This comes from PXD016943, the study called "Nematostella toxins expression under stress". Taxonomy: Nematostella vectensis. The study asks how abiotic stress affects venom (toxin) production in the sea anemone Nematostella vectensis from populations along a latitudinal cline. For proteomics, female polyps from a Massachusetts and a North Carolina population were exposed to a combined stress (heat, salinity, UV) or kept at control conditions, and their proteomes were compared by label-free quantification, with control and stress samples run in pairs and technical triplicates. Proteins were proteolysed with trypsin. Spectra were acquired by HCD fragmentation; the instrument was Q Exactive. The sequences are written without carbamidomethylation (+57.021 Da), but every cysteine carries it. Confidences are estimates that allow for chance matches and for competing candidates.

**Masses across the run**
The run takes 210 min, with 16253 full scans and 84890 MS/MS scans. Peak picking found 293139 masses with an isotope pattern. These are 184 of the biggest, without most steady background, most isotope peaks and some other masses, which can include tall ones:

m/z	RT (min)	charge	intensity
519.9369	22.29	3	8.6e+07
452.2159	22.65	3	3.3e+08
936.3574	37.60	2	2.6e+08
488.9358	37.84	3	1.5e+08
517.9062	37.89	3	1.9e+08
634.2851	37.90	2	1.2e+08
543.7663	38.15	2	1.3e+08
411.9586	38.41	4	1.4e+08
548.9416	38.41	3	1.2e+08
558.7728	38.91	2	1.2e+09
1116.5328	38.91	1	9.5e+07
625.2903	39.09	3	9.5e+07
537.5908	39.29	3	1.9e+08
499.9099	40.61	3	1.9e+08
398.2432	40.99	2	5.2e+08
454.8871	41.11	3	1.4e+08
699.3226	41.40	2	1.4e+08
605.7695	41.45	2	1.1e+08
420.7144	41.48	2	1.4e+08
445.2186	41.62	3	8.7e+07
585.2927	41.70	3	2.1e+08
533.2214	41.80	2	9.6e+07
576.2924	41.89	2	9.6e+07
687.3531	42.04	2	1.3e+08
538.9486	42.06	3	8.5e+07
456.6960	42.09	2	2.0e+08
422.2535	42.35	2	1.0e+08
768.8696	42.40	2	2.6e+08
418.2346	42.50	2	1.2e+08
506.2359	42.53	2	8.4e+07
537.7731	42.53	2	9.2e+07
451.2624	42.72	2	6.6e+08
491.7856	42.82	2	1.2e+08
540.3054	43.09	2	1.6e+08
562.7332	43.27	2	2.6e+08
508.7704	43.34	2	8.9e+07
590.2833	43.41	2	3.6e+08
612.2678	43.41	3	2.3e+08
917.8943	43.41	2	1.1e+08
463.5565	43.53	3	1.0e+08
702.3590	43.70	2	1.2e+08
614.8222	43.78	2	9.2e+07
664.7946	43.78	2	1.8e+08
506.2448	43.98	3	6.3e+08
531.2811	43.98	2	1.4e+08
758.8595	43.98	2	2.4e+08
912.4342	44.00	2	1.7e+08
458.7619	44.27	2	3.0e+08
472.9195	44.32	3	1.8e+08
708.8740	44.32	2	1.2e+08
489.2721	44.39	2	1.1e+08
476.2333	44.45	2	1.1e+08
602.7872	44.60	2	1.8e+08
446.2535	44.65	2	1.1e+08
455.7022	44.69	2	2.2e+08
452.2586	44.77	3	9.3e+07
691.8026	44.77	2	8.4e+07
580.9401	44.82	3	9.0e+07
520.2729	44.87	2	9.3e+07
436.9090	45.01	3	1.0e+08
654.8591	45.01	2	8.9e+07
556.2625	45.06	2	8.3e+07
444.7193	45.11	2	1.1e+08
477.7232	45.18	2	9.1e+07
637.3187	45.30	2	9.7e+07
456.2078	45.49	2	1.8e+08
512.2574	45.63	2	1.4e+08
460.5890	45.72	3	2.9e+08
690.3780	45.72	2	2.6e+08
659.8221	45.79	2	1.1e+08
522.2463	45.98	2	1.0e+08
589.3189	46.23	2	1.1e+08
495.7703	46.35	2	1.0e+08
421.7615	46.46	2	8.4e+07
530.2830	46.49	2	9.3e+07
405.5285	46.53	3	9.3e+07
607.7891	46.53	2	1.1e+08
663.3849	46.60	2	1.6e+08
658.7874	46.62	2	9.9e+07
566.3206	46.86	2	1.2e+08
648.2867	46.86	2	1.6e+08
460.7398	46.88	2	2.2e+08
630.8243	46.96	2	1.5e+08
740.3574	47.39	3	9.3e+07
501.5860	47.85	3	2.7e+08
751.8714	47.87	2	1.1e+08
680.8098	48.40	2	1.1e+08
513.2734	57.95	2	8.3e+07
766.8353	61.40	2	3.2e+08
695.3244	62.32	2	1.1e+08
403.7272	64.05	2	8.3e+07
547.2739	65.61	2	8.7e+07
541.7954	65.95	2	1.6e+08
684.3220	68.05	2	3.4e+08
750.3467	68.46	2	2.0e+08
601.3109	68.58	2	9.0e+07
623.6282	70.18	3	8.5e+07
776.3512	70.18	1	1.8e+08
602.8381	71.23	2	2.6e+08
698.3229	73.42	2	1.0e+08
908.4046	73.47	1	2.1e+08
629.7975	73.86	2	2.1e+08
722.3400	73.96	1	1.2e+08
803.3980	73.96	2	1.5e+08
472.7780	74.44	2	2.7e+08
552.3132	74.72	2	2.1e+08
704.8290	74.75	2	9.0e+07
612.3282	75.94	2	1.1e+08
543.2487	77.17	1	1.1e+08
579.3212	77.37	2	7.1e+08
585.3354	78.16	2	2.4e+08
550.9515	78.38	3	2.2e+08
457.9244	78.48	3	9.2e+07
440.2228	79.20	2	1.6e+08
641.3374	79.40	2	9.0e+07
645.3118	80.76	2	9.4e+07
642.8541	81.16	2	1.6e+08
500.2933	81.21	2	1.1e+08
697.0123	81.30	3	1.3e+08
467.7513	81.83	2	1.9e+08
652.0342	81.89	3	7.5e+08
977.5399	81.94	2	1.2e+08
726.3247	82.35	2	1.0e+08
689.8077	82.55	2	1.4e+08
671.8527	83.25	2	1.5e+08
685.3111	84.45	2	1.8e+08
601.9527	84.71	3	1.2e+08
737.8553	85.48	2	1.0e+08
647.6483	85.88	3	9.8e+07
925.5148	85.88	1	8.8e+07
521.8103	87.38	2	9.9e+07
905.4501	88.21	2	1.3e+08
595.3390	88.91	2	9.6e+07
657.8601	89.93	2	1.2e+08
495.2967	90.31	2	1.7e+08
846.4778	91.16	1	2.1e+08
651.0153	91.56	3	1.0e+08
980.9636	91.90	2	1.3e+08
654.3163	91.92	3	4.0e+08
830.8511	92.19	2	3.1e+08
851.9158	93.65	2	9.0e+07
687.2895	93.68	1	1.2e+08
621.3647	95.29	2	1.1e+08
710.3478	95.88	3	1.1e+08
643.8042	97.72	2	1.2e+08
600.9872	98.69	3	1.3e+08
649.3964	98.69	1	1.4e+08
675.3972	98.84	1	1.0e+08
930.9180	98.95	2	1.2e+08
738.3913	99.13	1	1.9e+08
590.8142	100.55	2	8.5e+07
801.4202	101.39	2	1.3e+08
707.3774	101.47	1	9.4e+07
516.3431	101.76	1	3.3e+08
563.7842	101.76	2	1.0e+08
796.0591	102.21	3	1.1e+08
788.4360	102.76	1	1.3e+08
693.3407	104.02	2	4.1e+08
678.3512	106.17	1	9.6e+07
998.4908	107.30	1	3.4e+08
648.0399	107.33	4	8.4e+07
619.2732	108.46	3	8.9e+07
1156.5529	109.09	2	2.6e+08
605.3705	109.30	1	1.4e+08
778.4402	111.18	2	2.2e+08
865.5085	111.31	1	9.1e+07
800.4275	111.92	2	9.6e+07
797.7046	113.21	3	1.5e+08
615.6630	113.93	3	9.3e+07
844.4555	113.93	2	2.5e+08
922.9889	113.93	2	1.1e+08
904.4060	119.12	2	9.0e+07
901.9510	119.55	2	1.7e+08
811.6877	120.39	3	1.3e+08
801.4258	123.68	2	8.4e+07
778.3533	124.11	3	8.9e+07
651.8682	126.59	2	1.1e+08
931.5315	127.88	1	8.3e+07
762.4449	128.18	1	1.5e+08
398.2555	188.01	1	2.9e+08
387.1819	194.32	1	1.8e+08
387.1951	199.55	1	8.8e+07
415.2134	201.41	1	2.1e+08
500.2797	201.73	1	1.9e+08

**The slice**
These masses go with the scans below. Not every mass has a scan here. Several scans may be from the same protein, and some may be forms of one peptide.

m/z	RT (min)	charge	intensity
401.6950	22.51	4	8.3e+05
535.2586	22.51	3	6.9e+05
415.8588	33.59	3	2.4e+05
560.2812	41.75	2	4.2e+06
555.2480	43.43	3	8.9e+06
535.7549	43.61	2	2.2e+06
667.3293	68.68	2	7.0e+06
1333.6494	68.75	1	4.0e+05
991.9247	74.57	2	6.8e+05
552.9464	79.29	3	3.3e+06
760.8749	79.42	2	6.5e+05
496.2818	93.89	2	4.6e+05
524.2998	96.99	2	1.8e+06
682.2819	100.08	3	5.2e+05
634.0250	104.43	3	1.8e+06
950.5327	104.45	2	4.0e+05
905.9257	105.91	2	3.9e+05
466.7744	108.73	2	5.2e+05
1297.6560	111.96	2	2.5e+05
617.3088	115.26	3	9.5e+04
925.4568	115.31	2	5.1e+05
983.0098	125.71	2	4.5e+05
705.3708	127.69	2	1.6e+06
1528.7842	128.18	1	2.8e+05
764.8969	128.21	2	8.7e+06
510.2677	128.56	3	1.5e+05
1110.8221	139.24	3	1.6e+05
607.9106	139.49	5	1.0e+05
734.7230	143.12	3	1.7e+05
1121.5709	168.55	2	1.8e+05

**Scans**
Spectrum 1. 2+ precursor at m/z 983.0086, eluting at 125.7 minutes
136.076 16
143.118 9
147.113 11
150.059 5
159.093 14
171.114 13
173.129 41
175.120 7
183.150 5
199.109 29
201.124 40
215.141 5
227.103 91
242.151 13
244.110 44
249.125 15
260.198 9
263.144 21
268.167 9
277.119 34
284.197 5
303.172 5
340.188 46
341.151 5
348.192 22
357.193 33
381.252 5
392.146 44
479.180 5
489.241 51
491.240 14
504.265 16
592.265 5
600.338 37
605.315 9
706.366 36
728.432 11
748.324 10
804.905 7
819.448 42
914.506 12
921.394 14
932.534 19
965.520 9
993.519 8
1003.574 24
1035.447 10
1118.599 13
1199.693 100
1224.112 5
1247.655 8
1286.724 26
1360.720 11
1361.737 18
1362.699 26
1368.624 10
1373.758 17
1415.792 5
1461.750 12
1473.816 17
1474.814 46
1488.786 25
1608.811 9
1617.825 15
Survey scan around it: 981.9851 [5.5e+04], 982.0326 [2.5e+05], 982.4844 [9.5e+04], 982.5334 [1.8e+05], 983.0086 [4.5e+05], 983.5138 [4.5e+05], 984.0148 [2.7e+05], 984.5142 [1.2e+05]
Fragment assignments: y1 at 147.11; y2 at 260.20; y4 at 504.27; y5 at 605.32; y6 at 706.37; y7 at 819.45; y8 at 932.53; y9 at 1003.57; y11 at 1199.69; y12 at 1286.72; y13 at 1373.76; y14 at 1488.79; y15 at 1617.83; b2 at 201.12; b3 at 348.19; b5 at 592.27; b13 at 1360.72; b14 at 1461.75; b7-18 at 748.32; a2 at 173.13; internal-VA-28 at 143.12; internal-VA at 171.11; internal-IT at 215.14; internal-FE-28 at 249.13; internal-PVA at 268.17; internal-FE at 277.12; internal-VAI at 284.20; internal-PVAI at 381.25; internal-FED at 392.15; internal-FEDS at 479.18
Leading candidate: SIFEDSSPVAIITTDELK (confidence 90%)

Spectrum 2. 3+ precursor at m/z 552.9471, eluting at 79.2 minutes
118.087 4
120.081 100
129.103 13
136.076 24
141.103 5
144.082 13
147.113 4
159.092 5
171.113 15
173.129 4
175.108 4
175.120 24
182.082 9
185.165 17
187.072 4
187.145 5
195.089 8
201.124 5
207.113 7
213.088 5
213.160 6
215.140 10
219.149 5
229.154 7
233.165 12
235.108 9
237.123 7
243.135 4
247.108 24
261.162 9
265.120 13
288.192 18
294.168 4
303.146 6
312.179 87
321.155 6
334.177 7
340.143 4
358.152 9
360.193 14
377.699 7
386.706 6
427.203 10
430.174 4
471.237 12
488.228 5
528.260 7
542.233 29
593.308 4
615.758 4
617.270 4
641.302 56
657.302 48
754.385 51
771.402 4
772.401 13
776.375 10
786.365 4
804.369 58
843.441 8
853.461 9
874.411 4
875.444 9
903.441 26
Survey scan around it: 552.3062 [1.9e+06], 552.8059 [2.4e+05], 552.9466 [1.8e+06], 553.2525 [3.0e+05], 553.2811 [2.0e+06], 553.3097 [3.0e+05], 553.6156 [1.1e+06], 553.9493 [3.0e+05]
Fragment assignments: y1 at 175.12; y2 at 312.18; y3 at 427.20; y4 at 542.23; y5 at 641.30; y5(2+) at 321.16; y6 at 754.39; y6(2+) at 377.70; y7 at 853.46; b2 at 195.09; b3 at 358.15; b4 at 471.24; b5 at 528.26; b6 at 657.30; b7 at 804.37; b8 at 903.44; y2-18 at 294.17; b3-18 at 340.14; b7-18 at 786.37; a7 at 776.38; a8 at 875.44; internal-IG at 171.11; internal-VI-28 at 185.17; internal-GE at 187.07; internal-VI at 213.16; internal-GYI at 334.18; imm. F at 120.08; imm. Y at 136.08
Leading candidate: HGYIGEFVIVDDHR (confidence 99%)

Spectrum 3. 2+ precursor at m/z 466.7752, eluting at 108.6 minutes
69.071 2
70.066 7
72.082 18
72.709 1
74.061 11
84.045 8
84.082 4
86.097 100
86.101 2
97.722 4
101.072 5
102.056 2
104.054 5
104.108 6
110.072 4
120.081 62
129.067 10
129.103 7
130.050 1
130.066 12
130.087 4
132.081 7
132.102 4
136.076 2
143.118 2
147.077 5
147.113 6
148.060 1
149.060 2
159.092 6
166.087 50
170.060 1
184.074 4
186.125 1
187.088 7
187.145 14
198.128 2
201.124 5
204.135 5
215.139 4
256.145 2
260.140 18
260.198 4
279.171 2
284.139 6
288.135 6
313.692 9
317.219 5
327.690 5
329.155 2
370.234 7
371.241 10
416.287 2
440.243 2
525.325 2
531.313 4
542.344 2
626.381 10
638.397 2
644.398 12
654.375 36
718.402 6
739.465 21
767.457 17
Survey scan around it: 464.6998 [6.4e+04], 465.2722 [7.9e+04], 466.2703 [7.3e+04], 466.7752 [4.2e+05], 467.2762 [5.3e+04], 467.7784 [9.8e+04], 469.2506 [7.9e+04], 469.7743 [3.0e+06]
Fragment assignments: y1 at 166.09; y2 at 279.17; y5 at 718.40; b2 at 215.14; b3 at 371.24; b5 at 654.38; b5(2+) at 327.69; b6 at 767.46; a1 at 74.06; a2 at 187.15; a5 at 626.38; a6 at 739.47; internal-PW-28 at 256.15; internal-PW at 284.14; internal-RPW at 440.24; imm. P at 70.07; imm. L/I at 86.10; imm. F at 120.08; imm. W at 159.09
Leading candidate: TLRPWIF (confidence 70%)

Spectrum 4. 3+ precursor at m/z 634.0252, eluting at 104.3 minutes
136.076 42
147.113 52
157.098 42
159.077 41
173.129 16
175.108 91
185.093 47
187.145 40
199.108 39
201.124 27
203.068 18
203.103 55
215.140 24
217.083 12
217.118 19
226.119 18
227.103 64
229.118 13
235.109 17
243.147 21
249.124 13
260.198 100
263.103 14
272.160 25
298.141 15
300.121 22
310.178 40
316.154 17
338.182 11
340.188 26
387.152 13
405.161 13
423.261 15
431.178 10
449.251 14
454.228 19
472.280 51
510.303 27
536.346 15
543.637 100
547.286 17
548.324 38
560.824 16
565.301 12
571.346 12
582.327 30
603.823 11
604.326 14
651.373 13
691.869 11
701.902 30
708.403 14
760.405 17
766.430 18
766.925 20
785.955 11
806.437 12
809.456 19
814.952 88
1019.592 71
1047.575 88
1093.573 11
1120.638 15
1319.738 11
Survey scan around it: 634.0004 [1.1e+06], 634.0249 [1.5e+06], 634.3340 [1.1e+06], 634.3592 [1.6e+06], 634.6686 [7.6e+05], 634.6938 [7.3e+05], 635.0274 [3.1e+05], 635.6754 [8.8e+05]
Fragment assignments: y1 at 147.11; y2 at 310.18; y3 at 423.26; y4 at 536.35; y5 at 651.37; y9 at 1047.58; y12(2+) at 701.90; y13(2+) at 766.43; y14(2+) at 814.95; y14(3+) at 543.64; b2 at 159.08; b3 at 272.16; b11 at 1120.64; b11(2+) at 560.82; y14-17(2+) at 806.44; internal-IPE at 340.19; internal-PELN at 454.23; internal-PELNK at 582.33; imm. Y at 136.08
Leading candidate: TGIPELNKPGLEDILYK (confidence 99%)

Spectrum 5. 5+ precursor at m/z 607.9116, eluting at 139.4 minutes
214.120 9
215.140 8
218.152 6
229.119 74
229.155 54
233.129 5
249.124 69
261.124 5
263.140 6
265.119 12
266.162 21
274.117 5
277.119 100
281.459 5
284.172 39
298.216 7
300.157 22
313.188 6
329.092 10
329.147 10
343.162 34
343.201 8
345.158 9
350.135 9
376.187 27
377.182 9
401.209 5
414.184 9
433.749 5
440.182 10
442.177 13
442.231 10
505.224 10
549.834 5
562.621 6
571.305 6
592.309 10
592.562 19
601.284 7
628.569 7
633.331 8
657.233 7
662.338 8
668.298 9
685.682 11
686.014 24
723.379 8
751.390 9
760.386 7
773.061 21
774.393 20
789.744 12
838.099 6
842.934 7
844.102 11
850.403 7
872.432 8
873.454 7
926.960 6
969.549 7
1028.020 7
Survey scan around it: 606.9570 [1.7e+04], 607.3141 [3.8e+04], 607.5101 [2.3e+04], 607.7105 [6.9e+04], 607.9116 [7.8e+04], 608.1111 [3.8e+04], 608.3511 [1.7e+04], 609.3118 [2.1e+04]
Fragment assignments: y2 at 284.17; y13(2+) at 774.39; y14(2+) at 842.93; y18(2+) at 1028.02; y18(3+) at 685.68; y19(3+) at 723.38; b2 at 229.12; b3 at 376.19; b4 at 505.22; b5 at 668.30; y2-18 at 266.16; internal-IAD at 300.16; internal-FEY at 440.18; y18(3+) M+1 at 686.01
Leading candidate: DLFEYPTIADIAHLIDDKLEQHGDHK as its M+2 isotope (confidence 90%)

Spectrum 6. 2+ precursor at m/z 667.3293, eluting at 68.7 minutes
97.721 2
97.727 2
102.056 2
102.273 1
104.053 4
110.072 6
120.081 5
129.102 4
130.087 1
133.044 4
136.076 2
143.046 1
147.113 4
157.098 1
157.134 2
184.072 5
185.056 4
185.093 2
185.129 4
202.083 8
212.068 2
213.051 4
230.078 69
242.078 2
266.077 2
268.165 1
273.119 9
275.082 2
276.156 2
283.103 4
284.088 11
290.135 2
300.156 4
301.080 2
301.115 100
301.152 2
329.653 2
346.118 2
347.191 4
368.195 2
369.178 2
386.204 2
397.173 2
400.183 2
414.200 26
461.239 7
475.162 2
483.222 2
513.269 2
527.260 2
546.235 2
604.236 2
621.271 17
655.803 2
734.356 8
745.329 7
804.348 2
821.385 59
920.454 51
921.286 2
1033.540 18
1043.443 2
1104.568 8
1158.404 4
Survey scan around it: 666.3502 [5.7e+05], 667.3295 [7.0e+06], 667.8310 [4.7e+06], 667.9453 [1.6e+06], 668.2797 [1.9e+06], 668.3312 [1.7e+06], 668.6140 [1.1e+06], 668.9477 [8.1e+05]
Fragment assignments: y1 at 147.11; y2 at 276.16; y3 at 347.19; y4 at 461.24; y5 at 621.27; y6 at 734.36; y7 at 821.39; y8 at 920.45; y9 at 1033.54; y10 at 1104.57; b2 at 230.08; b3 at 301.12; b4 at 414.20; b5 at 513.27; y1-18 at 129.10; y1-17 at 130.09; y5-17 at 604.24; b2-18 at 212.07; b2-17 at 213.05; b3-18 at 283.10; b3-17 at 284.09; b4-17 at 397.17; a2 at 202.08; a3 at 273.12; a4 at 386.20; internal-AL-28 at 157.13; internal-AL at 185.13; internal-CN at 275.08; internal-DAL at 300.16; internal-CNA at 346.12; internal-CNAE at 475.16; imm. E at 102.06; imm. C(cam) at 133.04
Leading candidate: NDALVSICNAEK (confidence 99%)

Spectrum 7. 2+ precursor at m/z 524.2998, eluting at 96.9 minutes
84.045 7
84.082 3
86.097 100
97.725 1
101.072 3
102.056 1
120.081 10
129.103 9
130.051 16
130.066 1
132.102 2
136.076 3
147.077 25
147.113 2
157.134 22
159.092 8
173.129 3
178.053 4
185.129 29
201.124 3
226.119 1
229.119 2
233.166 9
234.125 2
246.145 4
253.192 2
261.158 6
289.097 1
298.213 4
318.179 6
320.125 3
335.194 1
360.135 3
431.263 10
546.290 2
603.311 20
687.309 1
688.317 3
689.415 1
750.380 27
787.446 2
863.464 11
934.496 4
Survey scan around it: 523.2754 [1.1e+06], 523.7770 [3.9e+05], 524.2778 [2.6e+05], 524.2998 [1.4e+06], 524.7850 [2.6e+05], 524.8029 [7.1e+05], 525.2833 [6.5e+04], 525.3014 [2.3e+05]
Fragment assignments: y1 at 147.11; y2 at 261.16; y3 at 318.18; y4 at 431.26; y5 at 546.29; y6 at 603.31; y7 at 750.38; y8 at 863.46; y9 at 934.50; b2 at 185.13; b3 at 298.21; y1-18 at 129.10; a2 at 157.13; internal-DL-28 at 201.12; internal-DL at 229.12; internal-FGD at 320.13; imm. K-17 at 84.08; imm. L/I at 86.10; imm. F at 120.08
Leading candidate: LAIFGDLGNK (confidence 99%)

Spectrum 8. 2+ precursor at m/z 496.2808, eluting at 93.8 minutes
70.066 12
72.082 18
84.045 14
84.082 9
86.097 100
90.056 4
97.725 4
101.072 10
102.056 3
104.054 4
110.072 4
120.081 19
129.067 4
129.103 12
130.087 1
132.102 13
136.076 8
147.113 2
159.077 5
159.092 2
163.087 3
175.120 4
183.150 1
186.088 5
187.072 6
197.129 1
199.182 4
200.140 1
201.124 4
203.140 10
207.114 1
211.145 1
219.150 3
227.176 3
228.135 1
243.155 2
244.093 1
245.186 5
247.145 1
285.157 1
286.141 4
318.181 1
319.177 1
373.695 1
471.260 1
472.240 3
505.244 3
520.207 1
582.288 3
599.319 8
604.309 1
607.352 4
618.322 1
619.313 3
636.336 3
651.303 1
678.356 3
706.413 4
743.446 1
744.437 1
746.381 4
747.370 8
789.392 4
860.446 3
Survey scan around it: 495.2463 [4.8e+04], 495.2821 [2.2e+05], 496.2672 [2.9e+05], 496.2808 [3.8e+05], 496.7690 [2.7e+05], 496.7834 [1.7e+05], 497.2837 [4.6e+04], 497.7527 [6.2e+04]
Fragment assignments: y1 at 132.10; y2 at 245.19; b4 at 472.24; b5 at 619.31; b6 at 747.37; b7 at 860.45; y2-18 at 227.18; y5-17 at 618.32; y6-18 at 746.38; b2-17 at 211.15; internal-EDFQ at 520.21; imm. V at 72.08; imm. E-18 at 84.05; imm. K-17 at 84.08; imm. L/I at 86.10; imm. Q at 101.07; imm. E at 102.06; imm. F at 120.08
Leading candidate: KVEDFQLL (confidence 45%)

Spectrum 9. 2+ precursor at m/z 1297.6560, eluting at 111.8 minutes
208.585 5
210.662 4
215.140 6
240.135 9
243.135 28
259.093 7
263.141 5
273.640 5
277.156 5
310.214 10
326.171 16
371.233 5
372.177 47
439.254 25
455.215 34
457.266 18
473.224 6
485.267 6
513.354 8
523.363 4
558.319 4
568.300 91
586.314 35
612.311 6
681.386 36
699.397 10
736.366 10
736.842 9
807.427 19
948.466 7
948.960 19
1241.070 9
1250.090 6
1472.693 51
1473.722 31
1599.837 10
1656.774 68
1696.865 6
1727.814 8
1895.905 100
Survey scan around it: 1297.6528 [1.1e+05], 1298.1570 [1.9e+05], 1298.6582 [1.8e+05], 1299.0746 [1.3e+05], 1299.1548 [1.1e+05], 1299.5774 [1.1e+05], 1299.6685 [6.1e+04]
Fragment assignments: y13 at 1472.69; y13(2+) at 736.84; y15 at 1656.77; y16 at 1727.81; y18 at 1895.91; y18(2+) at 948.47; b2 at 243.14; b3 at 372.18; b4 at 485.27; b5 at 586.31; b6 at 699.40; b5-18 at 568.30; b6-18 at 681.39; a2 at 215.14; a4 at 457.27; a5 at 558.32; internal-PAA at 240.14; internal-EE at 259.09; internal-EEIT at 473.22
Leading candidate: IEEITIPAAPSPPPVQEEEESFGK (confidence 90%)

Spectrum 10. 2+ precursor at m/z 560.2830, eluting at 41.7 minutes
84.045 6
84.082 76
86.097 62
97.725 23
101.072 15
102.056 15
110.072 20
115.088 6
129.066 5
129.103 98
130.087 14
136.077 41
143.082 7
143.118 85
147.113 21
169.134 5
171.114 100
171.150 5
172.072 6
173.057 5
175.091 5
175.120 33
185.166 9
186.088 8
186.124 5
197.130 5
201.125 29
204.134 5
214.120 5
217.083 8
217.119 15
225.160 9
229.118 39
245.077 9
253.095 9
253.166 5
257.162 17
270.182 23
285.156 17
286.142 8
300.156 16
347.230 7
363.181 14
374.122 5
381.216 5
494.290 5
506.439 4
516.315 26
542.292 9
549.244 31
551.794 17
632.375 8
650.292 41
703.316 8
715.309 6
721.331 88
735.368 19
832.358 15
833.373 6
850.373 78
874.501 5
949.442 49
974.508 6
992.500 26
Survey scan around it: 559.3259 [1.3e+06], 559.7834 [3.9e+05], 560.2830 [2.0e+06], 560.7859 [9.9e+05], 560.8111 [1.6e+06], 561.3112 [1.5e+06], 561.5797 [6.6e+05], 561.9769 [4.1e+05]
Fragment assignments: y1 at 175.12; y3 at 363.18; y5 at 549.24; y6 at 650.29; y7 at 721.33; y8 at 850.37; y9 at 949.44; b2 at 171.11; b3 at 270.18; y7-18 at 703.32; y8-18 at 832.36; b4-18 at 381.22; a2 at 143.12; internal-VE-28 at 201.13; internal-VE at 229.12; internal-VEA at 300.16; imm. E-18 at 84.05; imm. E at 102.06
Leading candidate: AVVEATGEGMR (confidence 99%)

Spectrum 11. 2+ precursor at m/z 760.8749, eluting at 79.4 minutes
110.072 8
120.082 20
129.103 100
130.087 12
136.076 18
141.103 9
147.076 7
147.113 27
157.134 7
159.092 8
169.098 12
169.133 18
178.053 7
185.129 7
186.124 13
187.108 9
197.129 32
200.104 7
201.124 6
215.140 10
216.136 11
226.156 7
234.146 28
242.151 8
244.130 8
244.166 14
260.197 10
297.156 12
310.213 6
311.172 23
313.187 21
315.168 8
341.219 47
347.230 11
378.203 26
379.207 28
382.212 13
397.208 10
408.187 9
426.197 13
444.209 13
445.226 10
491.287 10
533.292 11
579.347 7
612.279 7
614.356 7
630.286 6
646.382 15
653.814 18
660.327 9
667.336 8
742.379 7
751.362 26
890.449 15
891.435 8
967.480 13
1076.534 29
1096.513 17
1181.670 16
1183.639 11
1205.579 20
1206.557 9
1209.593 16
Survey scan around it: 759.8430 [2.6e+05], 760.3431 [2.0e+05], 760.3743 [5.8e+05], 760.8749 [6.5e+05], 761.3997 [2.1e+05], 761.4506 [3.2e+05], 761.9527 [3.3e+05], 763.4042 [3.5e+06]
Fragment assignments: y1 at 147.11; y2 at 234.15; y3 at 347.23; y5 at 533.29; y6 at 646.38; y8 at 890.45; y9 at 1076.53; y10 at 1205.58; y11(2+) at 667.34; b3 at 315.17; b4 at 444.21; b5 at 630.29; y1-18 at 129.10; y1-17 at 130.09; y2-18 at 216.14; b3-18 at 297.16; b4-18 at 426.20; b5-18 at 612.28; parent-18(2+) at 751.36; imm. W at 159.09
Leading candidate: EGKEWEDLGELSK as its M+1 isotope (confidence 99%)

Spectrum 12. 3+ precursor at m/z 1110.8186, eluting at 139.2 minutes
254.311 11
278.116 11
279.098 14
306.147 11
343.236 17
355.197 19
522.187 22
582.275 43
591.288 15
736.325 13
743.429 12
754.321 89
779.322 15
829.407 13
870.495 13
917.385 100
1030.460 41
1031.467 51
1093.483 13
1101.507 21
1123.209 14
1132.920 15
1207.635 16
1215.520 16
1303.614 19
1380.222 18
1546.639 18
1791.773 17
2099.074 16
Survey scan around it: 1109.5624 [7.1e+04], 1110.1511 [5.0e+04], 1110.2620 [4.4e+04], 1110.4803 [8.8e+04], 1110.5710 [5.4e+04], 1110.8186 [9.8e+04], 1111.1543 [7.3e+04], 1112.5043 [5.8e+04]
Fragment assignments: y4 at 582.28; y6 at 754.32; y7 at 917.39; y8 at 1030.46; y9 at 1101.51; y13 at 1546.64; b5 at 522.19; b12 at 1303.61; internal-YN at 278.12; internal-DY at 279.10; y8 M+1 at 1031.47
Leading candidate: GDYDAIIHVGDFAYNMDTDNALYGDEFMR as its M+2 isotope (confidence 60%); GDYDAIIHVGDFAYN[+0.9840]MDTDNALYGDEFMR as its M+1 isotope (confidence 20%); GDYDAIIHVGDFAYNMDTDN[+0.9840]ALYGDEFMR as its M+1 isotope (confidence 5%)
Either deamidation, or the instrument picked a heavier isotope.

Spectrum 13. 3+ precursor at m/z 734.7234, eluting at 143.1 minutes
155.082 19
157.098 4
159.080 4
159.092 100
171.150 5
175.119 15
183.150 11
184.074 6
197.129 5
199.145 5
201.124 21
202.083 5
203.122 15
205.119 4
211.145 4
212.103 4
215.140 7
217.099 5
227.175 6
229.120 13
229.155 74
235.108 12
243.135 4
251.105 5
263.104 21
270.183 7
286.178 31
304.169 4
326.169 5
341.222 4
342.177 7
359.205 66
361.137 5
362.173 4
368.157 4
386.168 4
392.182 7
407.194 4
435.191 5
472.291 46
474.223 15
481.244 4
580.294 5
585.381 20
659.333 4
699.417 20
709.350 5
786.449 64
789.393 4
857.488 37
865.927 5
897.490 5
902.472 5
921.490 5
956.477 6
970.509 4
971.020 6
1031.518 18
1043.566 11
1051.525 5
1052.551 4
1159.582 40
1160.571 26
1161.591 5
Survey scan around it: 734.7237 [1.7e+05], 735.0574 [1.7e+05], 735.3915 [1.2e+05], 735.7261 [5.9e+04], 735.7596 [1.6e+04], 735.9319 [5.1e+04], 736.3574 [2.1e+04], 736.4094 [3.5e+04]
Fragment assignments: y1 at 175.12; y3 at 359.21; y4 at 472.29; y6 at 699.42; y7 at 786.45; y8 at 857.49; y9 at 1043.57; b2 at 263.10; b3 at 362.17; b7 at 789.39; b8 at 902.47; b9 at 1031.52; b10 at 1159.58; b10(2+) at 580.29; b15(2+) at 865.93; y3-17 at 342.18; a2 at 235.11; internal-VG at 157.10; internal-LP-28 at 183.15; internal-SN-18 at 184.07; internal-DI-28 at 201.12; internal-SN at 202.08; internal-LP at 211.15; internal-IE-28 at 215.14; internal-LL at 227.18; internal-DI at 229.12; internal-IE at 243.14; internal-NLL at 341.22; imm. W at 159.09
Leading candidate: FDVGVRDIEQWASNLLPSR (confidence 99%)

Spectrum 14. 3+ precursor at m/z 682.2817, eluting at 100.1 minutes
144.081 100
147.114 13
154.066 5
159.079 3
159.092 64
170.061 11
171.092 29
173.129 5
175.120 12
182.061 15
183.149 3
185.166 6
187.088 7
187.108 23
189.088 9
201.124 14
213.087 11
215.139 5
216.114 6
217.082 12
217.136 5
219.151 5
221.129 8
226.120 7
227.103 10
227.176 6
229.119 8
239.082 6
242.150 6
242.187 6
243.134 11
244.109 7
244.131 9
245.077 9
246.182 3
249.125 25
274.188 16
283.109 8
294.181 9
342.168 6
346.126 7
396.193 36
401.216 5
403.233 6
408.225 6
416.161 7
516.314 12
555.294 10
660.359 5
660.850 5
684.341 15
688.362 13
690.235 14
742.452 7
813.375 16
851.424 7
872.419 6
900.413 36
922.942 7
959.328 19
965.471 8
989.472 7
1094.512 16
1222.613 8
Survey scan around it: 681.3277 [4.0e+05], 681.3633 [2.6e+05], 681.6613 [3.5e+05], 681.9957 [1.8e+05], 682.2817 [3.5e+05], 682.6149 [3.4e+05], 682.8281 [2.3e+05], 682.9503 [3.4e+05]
Fragment assignments: y1 at 147.11; y2 at 294.18; y3 at 408.23; y4 at 555.29; y5 at 684.34; y6 at 813.38; y7 at 900.41; b3 at 416.16; b6 at 690.24; b9 at 959.33; internal-SEE at 346.13; imm. W at 159.09
Leading candidate: DYHCGGPDGWSEEFNFK (confidence 99%)

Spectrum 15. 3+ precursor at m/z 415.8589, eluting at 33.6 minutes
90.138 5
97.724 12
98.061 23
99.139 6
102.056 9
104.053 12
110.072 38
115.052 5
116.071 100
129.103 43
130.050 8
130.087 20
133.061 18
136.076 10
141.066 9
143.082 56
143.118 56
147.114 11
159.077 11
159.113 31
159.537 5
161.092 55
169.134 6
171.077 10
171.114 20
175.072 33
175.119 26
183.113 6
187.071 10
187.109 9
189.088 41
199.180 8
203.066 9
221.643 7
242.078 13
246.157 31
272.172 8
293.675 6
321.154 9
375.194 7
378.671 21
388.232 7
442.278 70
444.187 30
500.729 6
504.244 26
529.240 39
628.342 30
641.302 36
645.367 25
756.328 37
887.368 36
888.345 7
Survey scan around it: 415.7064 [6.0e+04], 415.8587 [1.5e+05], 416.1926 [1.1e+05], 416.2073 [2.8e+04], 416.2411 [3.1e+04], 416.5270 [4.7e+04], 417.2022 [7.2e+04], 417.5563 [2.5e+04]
Fragment assignments: y1 at 175.12; y2 at 246.16; y3 at 375.19; y4 at 504.24; y5 at 641.30; y5(2+) at 321.15; y6 at 756.33; y6(2+) at 378.67; y7 at 887.37; y7(2+) at 444.19; y8(2+) at 500.73; y9(2+) at 529.24; b2 at 189.09; b2-18 at 171.08; a2 at 161.09; imm. E at 102.06; imm. M at 104.05; imm. H at 110.07
Leading candidate: STGIMDHEEAR (confidence 99%)

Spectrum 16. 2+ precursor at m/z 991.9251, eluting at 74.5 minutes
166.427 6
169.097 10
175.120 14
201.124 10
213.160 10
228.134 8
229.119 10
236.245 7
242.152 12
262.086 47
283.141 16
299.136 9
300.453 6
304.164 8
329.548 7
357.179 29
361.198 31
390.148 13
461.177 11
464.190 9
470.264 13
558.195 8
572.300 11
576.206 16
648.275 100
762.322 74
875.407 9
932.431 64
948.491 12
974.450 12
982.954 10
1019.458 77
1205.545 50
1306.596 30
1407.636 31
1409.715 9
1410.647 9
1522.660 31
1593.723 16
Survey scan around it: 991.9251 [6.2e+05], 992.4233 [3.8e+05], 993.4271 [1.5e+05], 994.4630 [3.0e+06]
Fragment assignments: y1 at 175.12; y2 at 304.16; y3 at 464.19; y5 at 648.28; y6 at 762.32; y7 at 875.41; y8 at 932.43; y9 at 1019.46; y10 at 1205.55; y11 at 1306.60; y12 at 1407.64; y13 at 1522.66; y14 at 1593.72; b2 at 262.09; b3 at 390.15; b4 at 461.18; b5 at 576.21; b5-18 at 558.20; internal-IN at 228.13; internal-NPS at 299.14
Leading candidate: TCQADTTWSGINPSCER (confidence 99%)

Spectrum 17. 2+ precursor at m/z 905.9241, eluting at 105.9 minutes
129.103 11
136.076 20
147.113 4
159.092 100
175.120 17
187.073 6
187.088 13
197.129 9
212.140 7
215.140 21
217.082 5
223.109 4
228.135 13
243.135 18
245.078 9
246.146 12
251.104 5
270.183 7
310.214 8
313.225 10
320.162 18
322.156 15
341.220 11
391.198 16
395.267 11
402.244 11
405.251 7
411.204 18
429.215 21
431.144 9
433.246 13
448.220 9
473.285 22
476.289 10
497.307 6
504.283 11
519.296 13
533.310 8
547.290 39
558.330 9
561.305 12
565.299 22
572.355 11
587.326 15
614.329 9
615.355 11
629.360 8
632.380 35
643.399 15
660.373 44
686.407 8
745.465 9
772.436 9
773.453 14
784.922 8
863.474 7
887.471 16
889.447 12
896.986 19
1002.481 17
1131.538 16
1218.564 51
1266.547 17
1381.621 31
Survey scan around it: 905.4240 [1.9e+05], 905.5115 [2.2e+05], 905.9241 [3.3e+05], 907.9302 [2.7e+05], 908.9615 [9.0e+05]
Fragment assignments: y1 at 175.12; y3 at 402.24; y4 at 473.29; y5 at 572.36; y6 at 643.40; y7 at 772.44; y8 at 887.47; y9 at 1002.48; y10 at 1131.54; y11 at 1218.56; y12 at 1381.62; b2 at 243.14; b3 at 429.22; b3-18 at 411.20; a2 at 215.14; internal-SE at 217.08; internal-YS-28 at 223.11; internal-NL at 228.14; internal-ED at 245.08; internal-YS at 251.10; internal-DDEA at 431.14; imm. Y at 136.08; imm. W at 159.09
Leading candidate: ELWYSEDDEAVANLR as its M+1 isotope (confidence 99%)

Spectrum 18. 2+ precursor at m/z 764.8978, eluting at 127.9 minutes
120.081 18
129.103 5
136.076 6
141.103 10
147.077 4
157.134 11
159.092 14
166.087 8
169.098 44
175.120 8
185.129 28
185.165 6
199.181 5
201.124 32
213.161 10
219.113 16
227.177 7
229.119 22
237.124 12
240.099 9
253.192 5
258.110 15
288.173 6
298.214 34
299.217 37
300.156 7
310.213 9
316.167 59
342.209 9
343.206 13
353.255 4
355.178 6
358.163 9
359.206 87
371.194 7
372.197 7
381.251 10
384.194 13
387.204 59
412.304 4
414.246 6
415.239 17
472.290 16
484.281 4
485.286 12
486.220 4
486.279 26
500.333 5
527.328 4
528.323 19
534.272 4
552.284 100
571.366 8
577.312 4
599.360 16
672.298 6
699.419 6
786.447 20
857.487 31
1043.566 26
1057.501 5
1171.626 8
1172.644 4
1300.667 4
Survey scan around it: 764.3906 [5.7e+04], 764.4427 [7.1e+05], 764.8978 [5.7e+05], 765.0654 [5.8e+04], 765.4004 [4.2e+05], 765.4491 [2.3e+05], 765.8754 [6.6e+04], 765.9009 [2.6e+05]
Compared with scan 13, this peptide measures about 673.37 Da lighter. Recurring here: scan 13's y1, y3, y4, y6, y7, y8 and y9. Shifted by that mass: that scan's b10 to 486.22 (b4 here).
Fragment assignments: y1 at 175.12; y3 at 359.21; y4 at 472.29; y6 at 699.42; y7 at 786.45; y8 at 857.49; y9 at 1043.57; y10 at 1171.63; y11 at 1300.67; b2 at 229.12; b3 at 358.16; b4 at 486.22; b5 at 672.30; b9 at 1057.50; y10-18(2+) at 577.31; a2 at 201.12; internal-IEQ at 371.19; imm. W at 159.09
Leading candidate: DIEQWASNLLPSR (confidence 99%)

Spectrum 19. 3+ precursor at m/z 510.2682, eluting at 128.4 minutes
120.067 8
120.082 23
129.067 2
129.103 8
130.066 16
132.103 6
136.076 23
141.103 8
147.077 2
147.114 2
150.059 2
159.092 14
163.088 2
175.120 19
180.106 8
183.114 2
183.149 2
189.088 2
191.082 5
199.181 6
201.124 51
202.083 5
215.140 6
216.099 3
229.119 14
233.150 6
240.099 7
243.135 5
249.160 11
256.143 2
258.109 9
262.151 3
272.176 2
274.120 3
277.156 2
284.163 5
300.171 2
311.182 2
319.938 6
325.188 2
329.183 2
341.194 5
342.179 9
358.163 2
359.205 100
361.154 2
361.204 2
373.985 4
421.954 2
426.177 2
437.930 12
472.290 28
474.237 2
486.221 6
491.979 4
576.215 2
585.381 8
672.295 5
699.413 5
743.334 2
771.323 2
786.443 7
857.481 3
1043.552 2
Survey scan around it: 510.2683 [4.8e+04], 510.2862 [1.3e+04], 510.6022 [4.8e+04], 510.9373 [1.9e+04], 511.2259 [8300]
Same neutral mass as scan 18, in a different charge state. Recurring here: scan 18's b5, y1, y3, y4, y6, y7, y8 and y9.
Fragment assignments: y1 at 175.12; y2 at 262.15; y3 at 359.21; y3(2+) at 180.11; y4 at 472.29; y5 at 585.38; y6 at 699.41; y7 at 786.44; y8 at 857.48; y9 at 1043.55; b2 at 229.12; b3 at 358.16; b4 at 486.22; b5 at 672.30; b6 at 743.33; y3-18 at 341.19; y3-17 at 342.18; a2 at 201.12; internal-SN at 202.08; internal-IE-28 at 215.14; internal-EQ-18 at 240.10; internal-IE at 243.14; internal-EQ at 258.11; imm. W at 159.09
Leading candidate: DIEQWASNLLPSR (confidence 99%)

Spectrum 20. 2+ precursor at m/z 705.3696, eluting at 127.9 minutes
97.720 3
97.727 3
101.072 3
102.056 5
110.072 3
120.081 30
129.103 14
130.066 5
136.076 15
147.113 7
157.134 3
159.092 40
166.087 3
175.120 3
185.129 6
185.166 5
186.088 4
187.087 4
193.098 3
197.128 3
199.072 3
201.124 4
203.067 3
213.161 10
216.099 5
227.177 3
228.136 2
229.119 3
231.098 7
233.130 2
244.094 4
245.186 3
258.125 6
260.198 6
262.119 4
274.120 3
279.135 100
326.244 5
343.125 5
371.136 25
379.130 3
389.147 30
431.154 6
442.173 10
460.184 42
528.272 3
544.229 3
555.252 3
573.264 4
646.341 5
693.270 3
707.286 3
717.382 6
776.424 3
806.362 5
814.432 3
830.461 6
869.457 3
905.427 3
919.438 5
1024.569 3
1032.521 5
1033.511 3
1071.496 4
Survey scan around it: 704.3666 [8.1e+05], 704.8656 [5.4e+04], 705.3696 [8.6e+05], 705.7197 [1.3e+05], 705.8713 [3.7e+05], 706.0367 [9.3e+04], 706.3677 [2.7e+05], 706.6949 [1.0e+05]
Fragment assignments: y2 at 279.14; b2 at 213.16; b3 at 326.24; b8 at 869.46; b9 at 1032.52; a2 at 185.17; imm. E at 102.06; imm. Y at 136.08
Leading candidate: VLIIGDEEYVPY (confidence 55%)

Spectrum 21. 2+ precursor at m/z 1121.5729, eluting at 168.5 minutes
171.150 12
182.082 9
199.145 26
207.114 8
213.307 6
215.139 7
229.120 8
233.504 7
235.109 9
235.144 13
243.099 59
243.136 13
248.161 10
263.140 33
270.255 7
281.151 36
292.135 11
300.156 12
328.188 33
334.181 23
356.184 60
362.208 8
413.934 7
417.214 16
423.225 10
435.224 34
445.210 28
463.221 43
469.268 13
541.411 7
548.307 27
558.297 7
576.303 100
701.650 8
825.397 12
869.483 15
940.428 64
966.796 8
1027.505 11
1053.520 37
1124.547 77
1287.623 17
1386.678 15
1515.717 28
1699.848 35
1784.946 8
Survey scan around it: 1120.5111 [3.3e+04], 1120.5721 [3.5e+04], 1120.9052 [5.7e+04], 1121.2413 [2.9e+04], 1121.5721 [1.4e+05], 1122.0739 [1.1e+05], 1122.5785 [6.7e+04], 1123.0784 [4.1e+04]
Fragment assignments: y1 at 182.08; y2 at 281.15; b2 at 243.14; b3 at 300.16; b4 at 463.22; b5 at 576.30; b8 at 869.48; b14 at 1515.72; b16 at 1699.85; y2-18 at 263.14; y3-18 at 362.21; b4-18 at 445.21; b5-18 at 558.30; a2 at 215.14; a4 at 435.22; a5 at 548.31; internal-PPVE at 423.23
Leading candidate: ELGYLPPVESSLDDLAYVVY (confidence 90%)

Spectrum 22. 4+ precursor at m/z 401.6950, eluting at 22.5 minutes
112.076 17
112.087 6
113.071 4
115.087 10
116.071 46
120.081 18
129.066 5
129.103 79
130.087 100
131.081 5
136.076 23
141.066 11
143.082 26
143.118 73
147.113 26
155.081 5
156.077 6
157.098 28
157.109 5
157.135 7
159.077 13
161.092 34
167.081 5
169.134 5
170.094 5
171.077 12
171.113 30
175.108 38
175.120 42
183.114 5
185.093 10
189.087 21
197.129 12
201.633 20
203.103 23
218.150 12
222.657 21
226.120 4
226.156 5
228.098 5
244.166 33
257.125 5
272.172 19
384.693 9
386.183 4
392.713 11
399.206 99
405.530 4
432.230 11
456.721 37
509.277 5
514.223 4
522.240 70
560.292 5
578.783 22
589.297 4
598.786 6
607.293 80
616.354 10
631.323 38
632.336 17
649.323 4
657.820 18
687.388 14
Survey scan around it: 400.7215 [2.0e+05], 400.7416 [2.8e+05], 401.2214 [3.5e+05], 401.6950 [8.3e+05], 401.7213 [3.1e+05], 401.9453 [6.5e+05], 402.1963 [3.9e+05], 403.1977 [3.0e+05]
Fragment assignments: y1 at 175.12; y3(2+) at 201.63; y6(2+) at 399.21; y7(2+) at 456.72; y8(2+) at 522.24; y9(2+) at 578.78; y10(2+) at 607.29; y11(2+) at 657.82; b2 at 203.10; y1-18 at 157.11; y10-17(2+) at 598.79; b2-18 at 185.09; a2 at 175.11; imm. R-17 at 112.09
Leading candidate: TTSTGIMDHEEARR (confidence 99%)

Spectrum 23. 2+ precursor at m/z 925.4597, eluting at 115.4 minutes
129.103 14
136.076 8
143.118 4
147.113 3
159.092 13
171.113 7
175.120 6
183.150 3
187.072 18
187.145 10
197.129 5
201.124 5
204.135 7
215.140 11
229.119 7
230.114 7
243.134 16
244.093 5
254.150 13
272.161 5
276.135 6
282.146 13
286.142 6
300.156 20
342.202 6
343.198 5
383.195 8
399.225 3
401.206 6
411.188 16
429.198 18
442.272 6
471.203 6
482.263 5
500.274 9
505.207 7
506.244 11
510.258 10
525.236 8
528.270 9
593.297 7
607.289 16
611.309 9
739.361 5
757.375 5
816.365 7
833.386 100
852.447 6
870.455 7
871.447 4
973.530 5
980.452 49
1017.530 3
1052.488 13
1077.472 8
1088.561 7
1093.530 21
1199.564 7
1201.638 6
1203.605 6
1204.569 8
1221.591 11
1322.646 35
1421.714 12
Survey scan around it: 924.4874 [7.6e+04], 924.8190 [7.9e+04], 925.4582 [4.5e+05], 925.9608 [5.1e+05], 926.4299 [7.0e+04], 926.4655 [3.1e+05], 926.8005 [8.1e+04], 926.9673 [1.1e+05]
Fragment assignments: y1 at 147.11; y2 at 204.14; y5 at 506.24; y6 at 607.29; y8 at 833.39; y9 at 980.45; y10 at 1093.53; y11 at 1221.59; y11(2+) at 611.31; y12 at 1322.65; y13 at 1421.71; b2 at 187.07; b3 at 300.16; b4 at 429.20; b5 at 528.27; b7 at 757.38; b8 at 870.46; b9 at 1017.53; y1-18 at 129.10; y8-17 at 816.37; y11-18 at 1203.61; y11-17 at 1204.57; b3-18 at 282.15; b4-18 at 411.19; b5-18 at 510.26; b7-18 at 739.36; b8-18 at 852.45; a3 at 272.16; a4 at 401.21; a5 at 500.27; internal-GL-28 at 143.12; internal-GL at 171.11; internal-VT at 201.12; internal-LE-28 at 215.14; internal-EV at 229.12; internal-TQ at 230.11; internal-LE at 243.13; internal-LEV at 342.20; internal-TQL at 343.20; internal-GLEV at 399.23
Leading candidate: EGLEVTQLFPETGNMGK (confidence 99%)

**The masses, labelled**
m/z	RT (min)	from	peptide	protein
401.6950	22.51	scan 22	TTSTGIMDHEEARR	40S ribosomal protein S15a (A7RJV0)
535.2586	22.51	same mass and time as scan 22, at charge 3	TTSTGIMDHEEARR	40S ribosomal protein S15a (A7RJV0)
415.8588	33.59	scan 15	STGIMDHEEAR	40S ribosomal protein S15a (A7RJV0)
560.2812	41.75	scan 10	AVVEATGEGMR	Apoptosis-inducing factor 1, mitochondrial (A7RFR9)
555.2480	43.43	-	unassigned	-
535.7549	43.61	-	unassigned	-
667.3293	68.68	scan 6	NDALVSICNAEK	40S ribosomal protein S15a (A7RJV0)
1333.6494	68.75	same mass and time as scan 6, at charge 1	NDALVSICNAEK	40S ribosomal protein S15a (A7RJV0)
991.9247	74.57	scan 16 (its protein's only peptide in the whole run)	TCQADTTWSGINPSCER	Sushi domain-containing protein (A7RVR0) (rests on one peptide)
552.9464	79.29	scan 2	HGYIGEFVIVDDHR	40S ribosomal protein S15a (A7RJV0)
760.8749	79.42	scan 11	EGKEWEDLGELSK as its M+1 isotope	Apoptosis-inducing factor 1, mitochondrial (A7RFR9)
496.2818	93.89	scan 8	KVEDFQLL (only a guess)	Apoptosis-inducing factor 1, mitochondrial (A7RFR9), if the peptide is right
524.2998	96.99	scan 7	LAIFGDLGNK	Purple acid phosphatase (A7S4Y3)
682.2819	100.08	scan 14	DYHCGGPDGWSEEFNFK	Purple acid phosphatase (A7S4Y3)
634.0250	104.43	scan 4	TGIPELNKPGLEDILYK	Purple acid phosphatase (A7S4Y3)
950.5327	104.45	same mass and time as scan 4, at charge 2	TGIPELNKPGLEDILYK	Purple acid phosphatase (A7S4Y3)
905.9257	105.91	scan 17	ELWYSEDDEAVANLR as its M+1 isotope	Apoptosis-inducing factor 1, mitochondrial (A7RFR9)
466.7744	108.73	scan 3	TLRPWIF (uncertain)	Purple acid phosphatase (A7S4Y3), if the peptide is right
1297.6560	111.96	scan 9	IEEITIPAAPSPPPVQEEEESFGK	Apoptosis-inducing factor 1, mitochondrial (A7RFR9)
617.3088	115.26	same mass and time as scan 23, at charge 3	EGLEVTQLFPETGNMGK	Apoptosis-inducing factor 1, mitochondrial (A7RFR9)
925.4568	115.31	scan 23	EGLEVTQLFPETGNMGK	Apoptosis-inducing factor 1, mitochondrial (A7RFR9)
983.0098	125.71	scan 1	SIFEDSSPVAIITTDELK	Uncharacterized protein (A7T272)
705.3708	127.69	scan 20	VLIIGDEEYVPY (uncertain)	Apoptosis-inducing factor 1, mitochondrial (A7RFR9), if the peptide is right
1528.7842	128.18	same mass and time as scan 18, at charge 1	DIEQWASNLLPSR	40S ribosomal protein S15a (A7RJV0)
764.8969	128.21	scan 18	DIEQWASNLLPSR	40S ribosomal protein S15a (A7RJV0)
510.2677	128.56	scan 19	DIEQWASNLLPSR	40S ribosomal protein S15a (A7RJV0)
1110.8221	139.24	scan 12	GDYDAIIHVGDFAYNMDTDNALYGDEFMR as its M+2 isotope (uncertain)	Purple acid phosphatase (A7S4Y3)
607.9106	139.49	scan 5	DLFEYPTIADIAHLIDDKLEQHGDHK as its M+2 isotope	Uncharacterized protein (A7T272)
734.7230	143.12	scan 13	FDVGVRDIEQWASNLLPSR	40S ribosomal protein S15a (A7RJV0)
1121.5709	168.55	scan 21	ELGYLPPVESSLDDLAYVVY	Uncharacterized protein (A7T272)

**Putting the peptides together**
- Scans 1, 5 and 21: 3 peptides of Uncharacterized protein (NEMVEDRAFT_v1g221241, A7T272). These scans cover residues 99-116, 142-161 and 668-693 of its 705 residues.
- Scans 2, 6, 13, 15, 18, 19 and 22: 6 peptides of 40S ribosomal protein S15a (NEMVEDRAFT_v1g159589, A7RJV0). These scans cover residues 8-19, 44-57, 79-97 and 105-118 of its 130 residues.
- Scans 4, 7, 12 and 14: 4 peptides of Purple acid phosphatase (NEMVEDRAFT_v1g206870, A7S4Y3). These scans cover residues 106-122, 134-143, 158-186 and 308-324 of its 571 residues. Scan 3 may belong here too.
- Scans 9, 10, 11, 17 and 23: 5 peptides of Apoptosis-inducing factor 1, mitochondrial (NEMVEDRAFT_v1g79630, A7RFR9). These scans cover residues 69-83, 217-233, 410-420, 426-449 and 481-493 of its 501 residues. Scans 8 and 20 may belong here too.